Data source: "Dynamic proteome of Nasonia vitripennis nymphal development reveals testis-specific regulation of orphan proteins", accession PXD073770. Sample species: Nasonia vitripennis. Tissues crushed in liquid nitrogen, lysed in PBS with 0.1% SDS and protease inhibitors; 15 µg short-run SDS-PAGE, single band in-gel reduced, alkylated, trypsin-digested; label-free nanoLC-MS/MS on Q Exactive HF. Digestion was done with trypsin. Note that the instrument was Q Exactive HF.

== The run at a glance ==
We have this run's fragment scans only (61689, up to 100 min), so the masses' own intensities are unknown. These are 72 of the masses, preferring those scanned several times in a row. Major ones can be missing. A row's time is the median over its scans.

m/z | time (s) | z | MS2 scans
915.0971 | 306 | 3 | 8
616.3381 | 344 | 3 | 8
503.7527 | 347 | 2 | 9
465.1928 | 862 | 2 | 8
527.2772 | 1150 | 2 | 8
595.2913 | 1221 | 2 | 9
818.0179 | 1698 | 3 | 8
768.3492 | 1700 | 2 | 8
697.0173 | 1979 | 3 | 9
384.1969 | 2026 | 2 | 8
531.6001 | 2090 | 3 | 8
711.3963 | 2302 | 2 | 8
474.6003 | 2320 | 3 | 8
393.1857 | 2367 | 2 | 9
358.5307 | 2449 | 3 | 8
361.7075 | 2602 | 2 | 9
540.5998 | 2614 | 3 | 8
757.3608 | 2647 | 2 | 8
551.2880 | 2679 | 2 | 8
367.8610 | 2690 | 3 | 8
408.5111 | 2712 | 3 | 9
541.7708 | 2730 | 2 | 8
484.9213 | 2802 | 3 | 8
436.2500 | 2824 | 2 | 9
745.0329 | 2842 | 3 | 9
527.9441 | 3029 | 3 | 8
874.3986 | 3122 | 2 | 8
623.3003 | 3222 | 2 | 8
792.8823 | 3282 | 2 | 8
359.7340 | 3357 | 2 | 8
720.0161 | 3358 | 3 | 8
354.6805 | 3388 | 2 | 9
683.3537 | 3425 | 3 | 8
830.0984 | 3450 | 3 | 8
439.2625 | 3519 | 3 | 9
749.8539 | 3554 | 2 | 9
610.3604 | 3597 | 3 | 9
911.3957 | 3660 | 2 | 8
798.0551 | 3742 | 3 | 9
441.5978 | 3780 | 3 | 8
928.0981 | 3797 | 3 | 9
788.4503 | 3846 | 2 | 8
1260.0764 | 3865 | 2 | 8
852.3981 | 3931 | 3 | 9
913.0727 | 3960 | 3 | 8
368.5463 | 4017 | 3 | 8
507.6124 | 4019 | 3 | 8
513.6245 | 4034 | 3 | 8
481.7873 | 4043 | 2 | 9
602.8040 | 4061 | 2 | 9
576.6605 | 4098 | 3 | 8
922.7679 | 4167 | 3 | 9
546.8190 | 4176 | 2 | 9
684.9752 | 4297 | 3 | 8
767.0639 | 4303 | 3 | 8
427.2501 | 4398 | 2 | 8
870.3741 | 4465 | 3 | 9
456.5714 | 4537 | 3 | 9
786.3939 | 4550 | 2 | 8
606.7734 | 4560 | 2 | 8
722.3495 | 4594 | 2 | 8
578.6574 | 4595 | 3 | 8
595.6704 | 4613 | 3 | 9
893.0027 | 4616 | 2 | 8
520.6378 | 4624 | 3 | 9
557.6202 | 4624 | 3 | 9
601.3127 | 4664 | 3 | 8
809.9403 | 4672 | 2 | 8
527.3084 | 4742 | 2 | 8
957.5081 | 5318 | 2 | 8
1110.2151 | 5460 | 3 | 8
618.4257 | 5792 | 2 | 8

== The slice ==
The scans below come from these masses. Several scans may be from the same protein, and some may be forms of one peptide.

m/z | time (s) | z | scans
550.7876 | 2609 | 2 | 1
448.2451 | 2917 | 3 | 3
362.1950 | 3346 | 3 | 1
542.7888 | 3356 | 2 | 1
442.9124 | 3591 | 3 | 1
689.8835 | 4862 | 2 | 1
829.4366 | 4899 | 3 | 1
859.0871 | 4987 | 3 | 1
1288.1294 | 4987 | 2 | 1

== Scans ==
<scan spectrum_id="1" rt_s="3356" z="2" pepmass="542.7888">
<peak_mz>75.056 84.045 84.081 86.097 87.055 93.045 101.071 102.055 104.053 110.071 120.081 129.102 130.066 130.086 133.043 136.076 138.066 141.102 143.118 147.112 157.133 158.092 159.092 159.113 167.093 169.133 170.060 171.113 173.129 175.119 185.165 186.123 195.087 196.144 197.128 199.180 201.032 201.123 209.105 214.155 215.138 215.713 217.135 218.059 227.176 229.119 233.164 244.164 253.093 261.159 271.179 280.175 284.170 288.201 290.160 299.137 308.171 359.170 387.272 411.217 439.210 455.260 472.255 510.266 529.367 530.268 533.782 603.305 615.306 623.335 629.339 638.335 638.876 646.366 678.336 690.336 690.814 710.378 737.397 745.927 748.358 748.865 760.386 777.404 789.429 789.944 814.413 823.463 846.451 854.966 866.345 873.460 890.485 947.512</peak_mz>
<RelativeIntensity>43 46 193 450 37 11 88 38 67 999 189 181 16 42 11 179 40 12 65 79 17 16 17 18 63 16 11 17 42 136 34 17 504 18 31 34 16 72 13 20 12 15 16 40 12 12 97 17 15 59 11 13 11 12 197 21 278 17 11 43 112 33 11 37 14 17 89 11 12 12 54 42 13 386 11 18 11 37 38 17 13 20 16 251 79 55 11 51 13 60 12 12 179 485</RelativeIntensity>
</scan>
Matched peaks:
  110.071 immonium H
  195.087 b2
  947.512 y8
  86.097 immonium L/I
  646.366 y5
  308.171 b3
  777.404 y6
  290.160 b3-H2O
  120.081 immonium F
  890.485 y7
  175.119 y1
  439.210 b4
  533.782 p-H2O++
  104.053 immonium M
  143.118 internal GL-CO
  167.093 a2
  629.339 y5-NH3
  411.217 a4
  87.055 immonium N
  171.113 internal GL
  359.170 internal PFN
  760.386 y6-NH3
  158.092 y1-NH3
  280.175 a3
  288.201 y2
  873.460 y7-NH3
  472.255 internal PFNL
  271.179 y2-NH3
Leading candidate: HGLMPFNLR
Estimated confidence: 0.99
Source protein: Peptidase M24 domain-containing protein (A0A7M7Q978)

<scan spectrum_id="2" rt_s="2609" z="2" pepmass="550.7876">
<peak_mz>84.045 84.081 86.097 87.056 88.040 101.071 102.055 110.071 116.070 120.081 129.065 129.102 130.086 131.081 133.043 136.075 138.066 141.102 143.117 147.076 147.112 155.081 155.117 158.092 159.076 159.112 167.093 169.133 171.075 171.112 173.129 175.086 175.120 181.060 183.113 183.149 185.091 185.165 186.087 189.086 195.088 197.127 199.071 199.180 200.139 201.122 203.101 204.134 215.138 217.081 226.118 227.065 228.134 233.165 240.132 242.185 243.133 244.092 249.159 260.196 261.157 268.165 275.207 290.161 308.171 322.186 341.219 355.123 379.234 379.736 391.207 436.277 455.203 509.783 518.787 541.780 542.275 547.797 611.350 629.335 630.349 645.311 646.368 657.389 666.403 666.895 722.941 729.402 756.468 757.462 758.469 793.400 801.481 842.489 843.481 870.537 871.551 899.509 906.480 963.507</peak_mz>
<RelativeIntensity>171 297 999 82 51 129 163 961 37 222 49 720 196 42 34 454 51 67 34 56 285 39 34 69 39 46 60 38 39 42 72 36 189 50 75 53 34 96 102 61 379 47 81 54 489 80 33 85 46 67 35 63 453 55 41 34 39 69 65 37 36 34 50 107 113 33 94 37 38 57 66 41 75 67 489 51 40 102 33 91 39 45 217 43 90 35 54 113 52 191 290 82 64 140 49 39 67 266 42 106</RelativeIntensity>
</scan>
Against scan 1, the neutral mass is about 16.00 Da heavier. Recurring here: that scan's b2, b3, y1 and y5. Moved by the same mass: scan 1's b4 to 455.203, y6 to 793.400, y7 to 906.480, y8 to 963.507.
Matched peaks:
  86.097 immonium L/I
  110.071 immonium H
  518.787 p-CH4SO++
  195.088 b2
  899.509 y8-CH4SO
  120.081 immonium F
  646.368 y5
  175.120 y1
  842.489 y7-CH4SO
  729.402 y6-CH4SO
  308.171 b3
  290.161 b3-H2O
  963.507 y8
  629.335 y5-NH3
  87.056 immonium N
  793.400 y6
  455.203 b4
  158.092 y1-NH3
  391.207 b4-CH4SO
  167.093 a2
  541.780 p-H2O++
  906.480 y7
  542.275 p-NH3++
Leading candidate: HGLM(+15.99)PFNLR
Estimated confidence: 0.99
Source protein: Peptidase M24 domain-containing protein (A0A7M7Q978)

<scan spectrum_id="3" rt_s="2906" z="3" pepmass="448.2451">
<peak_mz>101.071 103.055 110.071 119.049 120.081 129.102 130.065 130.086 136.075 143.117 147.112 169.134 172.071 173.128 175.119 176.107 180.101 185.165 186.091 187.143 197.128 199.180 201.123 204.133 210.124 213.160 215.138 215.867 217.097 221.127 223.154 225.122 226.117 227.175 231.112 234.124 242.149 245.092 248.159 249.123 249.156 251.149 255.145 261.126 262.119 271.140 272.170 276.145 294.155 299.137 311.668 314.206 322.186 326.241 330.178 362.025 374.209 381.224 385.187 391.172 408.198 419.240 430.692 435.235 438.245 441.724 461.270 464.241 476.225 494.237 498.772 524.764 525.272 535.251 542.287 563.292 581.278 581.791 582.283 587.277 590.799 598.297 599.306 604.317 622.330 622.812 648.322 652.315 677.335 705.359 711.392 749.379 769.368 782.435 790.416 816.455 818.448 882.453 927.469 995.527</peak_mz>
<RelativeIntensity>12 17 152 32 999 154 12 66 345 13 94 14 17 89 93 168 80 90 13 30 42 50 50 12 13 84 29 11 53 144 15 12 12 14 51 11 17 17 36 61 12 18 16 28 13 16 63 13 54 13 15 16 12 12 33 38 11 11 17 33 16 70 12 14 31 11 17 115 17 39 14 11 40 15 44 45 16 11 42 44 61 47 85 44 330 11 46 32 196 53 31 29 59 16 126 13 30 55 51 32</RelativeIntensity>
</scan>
Matched peaks:
  120.081 immonium F
  622.330 y6
  129.102 y1-H2O
  110.071 immonium H
  221.127 a2
  147.112 y1
  185.165 internal VL-CO
  173.128 internal TV-CO
  213.160 internal VL
  130.086 y1-NH3
  249.123 b2
  769.368 y7
  882.453 y8
  231.112 b2-H2O
  201.123 internal TV
  199.180 internal LL-CO
  604.317 y6-H2O
  525.272 y5
  330.178 b3-H2O
  995.527 y9
  438.245 y4
  818.448 b7
  261.126 internal LM(+15.99)
  385.187 y7++
  461.270 b4
  476.225 internal PSGPH
  314.206 internal TVL
  311.668 y6++
  227.175 internal LL
  326.241 internal VLL
  441.724 y8++
  381.224 y3
  374.209 internal LLM(+15.99)
Leading candidate: FTVLLM(+15.99)PSGPHK
Estimated confidence: 0.99
Source protein: Peptidase M24 domain-containing protein (A0A7M7Q978)
Likely also present: FNGVHINGSPFR [z=3] - y1 175.119, b2 262.119, y2 322.186, y3 419.240, y5 563.292, y6 677.335, y7 790.416

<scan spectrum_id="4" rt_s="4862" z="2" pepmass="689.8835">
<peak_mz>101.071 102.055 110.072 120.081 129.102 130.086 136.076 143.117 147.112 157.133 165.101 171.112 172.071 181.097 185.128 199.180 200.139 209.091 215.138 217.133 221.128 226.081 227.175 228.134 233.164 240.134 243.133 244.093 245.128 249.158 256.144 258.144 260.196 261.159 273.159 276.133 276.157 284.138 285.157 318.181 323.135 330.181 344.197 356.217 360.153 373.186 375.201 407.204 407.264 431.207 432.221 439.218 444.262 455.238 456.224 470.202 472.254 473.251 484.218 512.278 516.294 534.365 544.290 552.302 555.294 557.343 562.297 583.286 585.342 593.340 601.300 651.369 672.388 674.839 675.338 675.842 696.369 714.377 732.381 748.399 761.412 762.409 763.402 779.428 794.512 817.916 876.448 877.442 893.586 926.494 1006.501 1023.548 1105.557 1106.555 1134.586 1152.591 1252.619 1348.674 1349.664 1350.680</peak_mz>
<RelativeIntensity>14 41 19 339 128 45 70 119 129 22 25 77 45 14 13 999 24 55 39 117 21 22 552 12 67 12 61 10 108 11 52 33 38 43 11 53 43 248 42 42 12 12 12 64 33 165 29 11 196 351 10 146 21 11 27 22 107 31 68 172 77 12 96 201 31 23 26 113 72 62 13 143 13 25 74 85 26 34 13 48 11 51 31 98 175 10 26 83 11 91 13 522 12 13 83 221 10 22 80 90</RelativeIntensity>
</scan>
Matched peaks:
  199.180 a2
  227.175 b2
  1023.548 y8
  120.081 immonium F
  1152.591 y9
  552.302 y4
  512.278 y8++
  373.186 internal PFQ
  439.218 y3
  651.369 y5
  147.112 y1
  129.102 y1-H2O
  217.133 internal PF-CO
  245.128 internal PF
  472.254 internal PFQV
  779.428 y6
  926.494 y7
  1134.586 y9-H2O
  585.342 internal PFQVL
  136.076 immonium Y
  356.217 b3
  243.133 internal IE
  276.133 internal FQ
  762.409 y6-NH3
  748.399 internal PFQVLY
  130.086 y1-NH3
  276.157 y2
  102.055 immonium E
  215.138 internal IE-CO
  258.144 y2-H2O
  375.201 internal FQV
  200.139 internal QV-CO
  101.071 immonium Q
  228.134 internal QV
  761.412 y6-H2O
  455.238 y7-NH3++
Leading candidate: LIEPFQVLYEK
Estimated confidence: 0.99
Source protein: Peptidase M24 domain-containing protein (A0A7M7Q978)

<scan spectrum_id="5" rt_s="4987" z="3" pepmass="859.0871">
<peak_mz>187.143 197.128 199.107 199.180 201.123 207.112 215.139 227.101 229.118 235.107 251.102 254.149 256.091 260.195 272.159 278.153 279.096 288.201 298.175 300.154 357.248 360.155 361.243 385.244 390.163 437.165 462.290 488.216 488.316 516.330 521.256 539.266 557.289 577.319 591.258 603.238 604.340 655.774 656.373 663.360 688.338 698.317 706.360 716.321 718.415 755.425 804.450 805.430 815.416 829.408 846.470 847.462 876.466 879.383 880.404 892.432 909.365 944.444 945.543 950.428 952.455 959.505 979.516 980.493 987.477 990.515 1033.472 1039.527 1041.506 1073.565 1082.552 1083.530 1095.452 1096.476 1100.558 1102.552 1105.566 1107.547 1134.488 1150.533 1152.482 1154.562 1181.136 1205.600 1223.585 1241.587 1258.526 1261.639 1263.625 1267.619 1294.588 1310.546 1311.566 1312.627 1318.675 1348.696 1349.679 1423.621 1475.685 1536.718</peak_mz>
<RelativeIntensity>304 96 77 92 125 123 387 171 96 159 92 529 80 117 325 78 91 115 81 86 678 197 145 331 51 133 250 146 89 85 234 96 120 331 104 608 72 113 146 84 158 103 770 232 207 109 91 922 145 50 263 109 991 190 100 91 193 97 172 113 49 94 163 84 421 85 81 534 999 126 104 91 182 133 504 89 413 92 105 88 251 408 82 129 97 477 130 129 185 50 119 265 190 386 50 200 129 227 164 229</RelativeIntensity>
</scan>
Matched peaks:
  876.466 y8
  805.430 y7
  706.360 y6
  357.248 a4
  603.238 internal PFDQD
  1039.527 y9
  254.149 b3-H2O
  1100.558 b10
  1241.587 y11
  987.477 b9
  1154.562 y10
  215.139 b2
  1312.627 y12
  385.244 b4
  577.319 y5
  272.159 b3
  187.143 a2
  462.290 y4
  716.321 internal PFDQDL
  1536.718 b14
  360.155 internal PFD
  1263.625 b11
  1475.685 y13
  235.107 internal YA
  488.216 internal PFDQ
  361.243 y3
  437.165 internal YASD
  201.123 internal DL-CO
  207.112 internal YA-CO
  260.195 y2
  1082.552 b10-H2O
  1223.585 y11-H2O
  229.118 internal DL
  197.128 b2-H2O
  251.102 internal DY-CO
  279.096 internal DY
  1083.530 b10-NH3
  300.154 internal AVE
Leading candidate: ITGIPFDQDLYASDYAVEDTTLK
Estimated confidence: 0.99
Source protein: Peptidase M24 domain-containing protein (A0A7M7Q978)
Likely also present: RVFIM(+15.99)DNC(+57.02)EELIPEYLNFMK [z=3] - y2 278.153, b4 516.330, y4 539.266, b5 663.360, y6 815.416, b7 892.432, y8 1041.506, b10 1310.546

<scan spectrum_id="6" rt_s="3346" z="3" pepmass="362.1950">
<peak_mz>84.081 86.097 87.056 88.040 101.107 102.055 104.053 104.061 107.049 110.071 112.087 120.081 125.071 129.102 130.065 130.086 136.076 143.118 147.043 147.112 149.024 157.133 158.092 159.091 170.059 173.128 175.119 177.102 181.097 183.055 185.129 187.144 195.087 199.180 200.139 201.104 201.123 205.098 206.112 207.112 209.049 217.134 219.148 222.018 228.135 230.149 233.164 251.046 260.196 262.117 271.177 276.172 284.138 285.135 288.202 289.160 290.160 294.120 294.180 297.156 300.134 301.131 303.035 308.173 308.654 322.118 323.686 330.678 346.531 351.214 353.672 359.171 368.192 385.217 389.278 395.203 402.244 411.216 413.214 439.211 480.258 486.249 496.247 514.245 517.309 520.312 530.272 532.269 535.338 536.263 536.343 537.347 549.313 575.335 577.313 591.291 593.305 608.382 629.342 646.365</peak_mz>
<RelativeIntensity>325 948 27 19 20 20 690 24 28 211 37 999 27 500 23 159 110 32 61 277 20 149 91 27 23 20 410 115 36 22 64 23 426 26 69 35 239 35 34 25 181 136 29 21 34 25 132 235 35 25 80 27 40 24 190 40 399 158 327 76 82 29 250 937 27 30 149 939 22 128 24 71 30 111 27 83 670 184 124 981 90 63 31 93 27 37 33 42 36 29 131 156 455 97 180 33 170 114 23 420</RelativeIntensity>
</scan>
Same neutral mass as scan 1, at another charge and at about the same time. Recurring here: scan 1's b2, b3, b4, y1, y2 and y5.
Matched peaks:
  120.081 immonium F
  439.211 b4
  86.097 immonium L/I
  308.173 b3
  104.053 immonium M
  402.244 y3
  549.313 y4
  195.087 b2
  646.365 y5
  175.119 y1
  290.160 b3-H2O
  110.071 immonium H
  288.202 y2
  411.216 a4
  323.686 y5++
  385.217 y3-NH3
  158.092 y1-NH3
  271.177 y2-NH3
  359.171 internal PFN
  200.139 internal NL-CO
  112.087 immonium R-NH3
  228.135 internal NL
  536.263 b5
  87.056 immonium N
  262.117 internal FN
  629.342 y5-NH3
Leading candidate: HGLMPFNLR
Estimated confidence: 0.99
Source protein: Peptidase M24 domain-containing protein (A0A7M7Q978)

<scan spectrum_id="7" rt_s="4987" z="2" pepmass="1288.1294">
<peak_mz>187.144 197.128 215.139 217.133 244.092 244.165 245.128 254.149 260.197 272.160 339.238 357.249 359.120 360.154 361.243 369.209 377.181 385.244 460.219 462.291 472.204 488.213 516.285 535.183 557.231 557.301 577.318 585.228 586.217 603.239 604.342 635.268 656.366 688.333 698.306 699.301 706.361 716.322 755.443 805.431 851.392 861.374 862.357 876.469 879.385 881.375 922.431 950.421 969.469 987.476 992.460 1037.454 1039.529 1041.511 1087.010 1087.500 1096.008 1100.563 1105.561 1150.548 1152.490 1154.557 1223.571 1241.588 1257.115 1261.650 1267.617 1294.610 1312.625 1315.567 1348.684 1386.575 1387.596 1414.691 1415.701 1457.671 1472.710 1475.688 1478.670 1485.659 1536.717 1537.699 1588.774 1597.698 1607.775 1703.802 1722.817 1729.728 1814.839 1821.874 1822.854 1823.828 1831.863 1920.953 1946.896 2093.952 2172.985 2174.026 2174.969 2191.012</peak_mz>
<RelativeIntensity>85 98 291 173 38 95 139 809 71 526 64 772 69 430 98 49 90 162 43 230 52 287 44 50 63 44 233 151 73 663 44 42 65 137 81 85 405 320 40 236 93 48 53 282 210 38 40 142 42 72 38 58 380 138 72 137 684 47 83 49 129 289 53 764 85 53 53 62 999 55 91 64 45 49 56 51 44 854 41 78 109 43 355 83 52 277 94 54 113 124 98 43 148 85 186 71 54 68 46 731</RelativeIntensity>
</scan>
Same neutral mass as scan 5, at another charge and at about the same time. The peaks in common include scan 5's y6, y7, y8, y9, y10, y11, y12 and y13.
Matched peaks:
  1312.625 y12
  1475.688 y13
  254.149 b3-H2O
  357.249 a4
  1241.588 y11
  2191.012 y19
  1096.008 y19++
  603.239 internal PFDQD
  272.160 b3
  360.154 internal PFD
  706.361 y6
  1039.529 y9
  1588.774 y14
  716.322 internal PFDQDL
  215.139 b2
  1154.557 y10
  488.213 internal PFDQ
  876.469 y8
  1703.802 y15
  805.431 y7
  577.318 y5
  462.291 y4
  1946.896 y17
  217.133 internal PF-CO
  385.244 b4
  1831.863 y16
  245.128 internal PF
  1087.500 y19-NH3++
  1814.839 y16-NH3
  1536.717 b14
  197.128 b2-H2O
  361.243 y3
  244.165 a3
  187.144 a2
  1087.010 y19-H2O++
  987.476 b9
  260.197 y2
  2093.952 y18
  359.120 internal DQD
  1294.610 y12-H2O
  2172.985 y19-H2O
  1223.571 y11-H2O
  472.204 internal DQDL
  1457.671 y13-H2O
  1100.563 b10
  969.469 b9-H2O
  244.092 internal DQ
Leading candidate: ITGIPFDQDLYASDYAVEDTTLK
Estimated confidence: 0.99
Source protein: Peptidase M24 domain-containing protein (A0A7M7Q978)

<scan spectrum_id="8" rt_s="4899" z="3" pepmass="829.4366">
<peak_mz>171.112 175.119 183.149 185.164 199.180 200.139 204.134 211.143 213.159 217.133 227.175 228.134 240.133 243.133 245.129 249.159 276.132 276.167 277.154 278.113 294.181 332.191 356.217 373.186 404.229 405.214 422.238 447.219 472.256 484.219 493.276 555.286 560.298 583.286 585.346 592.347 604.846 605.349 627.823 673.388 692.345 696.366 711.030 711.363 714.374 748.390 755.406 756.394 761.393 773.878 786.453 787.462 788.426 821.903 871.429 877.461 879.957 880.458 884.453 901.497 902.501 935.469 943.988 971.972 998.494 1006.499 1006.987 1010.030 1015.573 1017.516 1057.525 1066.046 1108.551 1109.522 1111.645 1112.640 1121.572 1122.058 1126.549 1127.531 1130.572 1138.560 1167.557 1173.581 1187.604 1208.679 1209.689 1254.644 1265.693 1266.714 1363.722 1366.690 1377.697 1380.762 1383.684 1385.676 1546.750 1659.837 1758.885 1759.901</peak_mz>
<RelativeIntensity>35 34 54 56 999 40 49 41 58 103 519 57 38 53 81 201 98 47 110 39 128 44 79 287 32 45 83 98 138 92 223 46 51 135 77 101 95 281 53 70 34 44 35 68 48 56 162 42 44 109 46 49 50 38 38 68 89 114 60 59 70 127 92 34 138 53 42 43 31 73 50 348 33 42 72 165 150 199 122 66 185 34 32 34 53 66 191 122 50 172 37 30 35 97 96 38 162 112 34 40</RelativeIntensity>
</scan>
Against scan 4, the neutral mass is about 1107.54 Da heavier. Shared peaks include scan 4's b2 and b3. Shifted by that mass: scan 4's y1 to 1254.644 (y10 here), y2 to 1383.684 (y11 here), y3 to 1546.750 (y12 here), y4 to 1659.837 (y13 here), y5 to 1758.885 (y14 here).
Matched peaks:
  199.180 a2
  227.175 b2
  1066.046 y17++
  373.186 internal PFQ
  493.276 y4
  1122.058 y18-NH3++
  1130.572 y18++
  1546.750 y12
  755.406 y6
  1121.572 y18-H2O++
  472.256 internal PFQV
  998.494 y8
  294.181 y2
  935.469 y15-NH3++
  1126.549 y9
  1254.644 y10
  880.458 y14++ M+1
  1659.837 y13
  277.154 y2-NH3
  773.878 y12++
  217.133 internal PF-CO
  592.347 y5
  276.132 internal FQ
  1383.684 y11
  943.988 y15++
  879.957 y14++
  422.238 y3
  245.129 internal PF
  356.217 b3
  1017.516 y16++
  711.363 b6-NH3
  884.453 y7
  213.159 internal VL
  228.134 internal QV
  185.164 internal VL-CO
  243.133 internal IE
  627.823 y10++
  1057.525 y17-NH3++
  405.214 y3-NH3
  1109.522 y9-NH3
  200.139 internal QV-CO
  1759.901 y14 M+1
  821.903 y13-NH3++
  711.030 y17+++
  171.112 internal VA
  1758.885 y14
  692.345 y11++
  1108.551 y9-H2O
  404.229 y3-H2O
Leading candidate: LIEPFQVLYEKQNEYVAQFK
Estimated confidence: 0.99
Source protein: Peptidase M24 domain-containing protein (A0A7M7Q978)

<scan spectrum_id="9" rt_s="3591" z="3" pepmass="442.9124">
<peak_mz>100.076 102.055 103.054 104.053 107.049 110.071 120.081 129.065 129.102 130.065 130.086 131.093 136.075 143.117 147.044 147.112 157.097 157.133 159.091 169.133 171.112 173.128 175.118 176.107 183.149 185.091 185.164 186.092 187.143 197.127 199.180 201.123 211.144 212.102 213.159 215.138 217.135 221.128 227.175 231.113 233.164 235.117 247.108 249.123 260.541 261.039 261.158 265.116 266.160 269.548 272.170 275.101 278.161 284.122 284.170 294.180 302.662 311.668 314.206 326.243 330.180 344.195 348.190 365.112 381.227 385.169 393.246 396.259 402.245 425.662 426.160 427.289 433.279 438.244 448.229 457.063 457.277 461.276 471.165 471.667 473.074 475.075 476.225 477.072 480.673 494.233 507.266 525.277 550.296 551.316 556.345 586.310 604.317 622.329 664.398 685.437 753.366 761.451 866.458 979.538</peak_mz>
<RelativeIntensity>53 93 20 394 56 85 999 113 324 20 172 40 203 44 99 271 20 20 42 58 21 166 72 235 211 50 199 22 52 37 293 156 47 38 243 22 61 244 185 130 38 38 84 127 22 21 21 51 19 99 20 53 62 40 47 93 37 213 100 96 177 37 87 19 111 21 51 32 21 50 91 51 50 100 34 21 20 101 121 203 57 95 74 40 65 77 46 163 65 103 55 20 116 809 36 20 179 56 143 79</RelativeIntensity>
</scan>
Relative to scan 3, this peptide measures about 16.00 Da lighter. The peaks in common include scan 3's b2, b4, y1, y3, y4, y5, y6 and y6++. Shifted by that mass: that scan's y7 to 753.366, y8 to 866.458, y9 to 979.538.
Matched peaks:
  120.081 immonium F
  622.329 y6
  104.053 immonium M
  129.102 y1-H2O
  199.180 internal LL-CO
  147.112 y1
  221.128 a2
  213.159 internal VL
  311.668 y6++
  185.164 internal VL-CO
  227.175 internal LL
  753.366 y7
  330.180 b3-H2O
  130.086 y1-NH3
  173.128 internal TV-CO
  525.277 y5
  201.123 internal TV
  866.458 y8
  231.113 b2-H2O
  249.123 b2
  604.317 y6-H2O
  381.227 y3
  461.276 b4
  314.206 internal TVL
  438.244 y4
  326.243 internal VLL
  348.190 b3
  110.071 immonium H
  979.538 y9
  476.225 internal PSGPH
  556.345 b5-H2O
  427.289 internal TVLL
  433.279 a4
  185.091 internal PS
  284.170 y2
  507.266 y5-H2O
  235.117 internal PH
  302.662 y6-H2O++
  157.097 internal PS-CO
  266.160 y2-H2O
Leading candidate: FTVLLMPSGPHK
Estimated confidence: 0.99
Source protein: Peptidase M24 domain-containing protein (A0A7M7Q978)

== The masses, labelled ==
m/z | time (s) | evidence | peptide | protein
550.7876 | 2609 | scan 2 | HGLM(+15.99)PFNLR | Peptidase M24 domain-containing protein (A0A7M7Q978)
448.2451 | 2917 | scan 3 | FTVLLM(+15.99)PSGPHK | Peptidase M24 domain-containing protein (A0A7M7Q978)
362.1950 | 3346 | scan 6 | HGLMPFNLR | Peptidase M24 domain-containing protein (A0A7M7Q978)
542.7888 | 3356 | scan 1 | HGLMPFNLR | Peptidase M24 domain-containing protein (A0A7M7Q978)
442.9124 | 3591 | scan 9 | FTVLLMPSGPHK | Peptidase M24 domain-containing protein (A0A7M7Q978)
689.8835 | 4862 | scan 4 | LIEPFQVLYEK | Peptidase M24 domain-containing protein (A0A7M7Q978)
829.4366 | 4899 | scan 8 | LIEPFQVLYEKQNEYVAQFK | Peptidase M24 domain-containing protein (A0A7M7Q978)
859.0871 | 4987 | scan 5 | ITGIPFDQDLYASDYAVEDTTLK | Peptidase M24 domain-containing protein (A0A7M7Q978)
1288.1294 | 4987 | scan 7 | ITGIPFDQDLYASDYAVEDTTLK | Peptidase M24 domain-containing protein (A0A7M7Q978)

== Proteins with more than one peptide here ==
- Scans 1, 2, 3, 4, 5, 6, 7, 8 and 9: 5 peptides of Peptidase M24 domain-containing protein (A0A7M7Q978). These scans cover residues 271-279 and 299-353 of its 384 residues.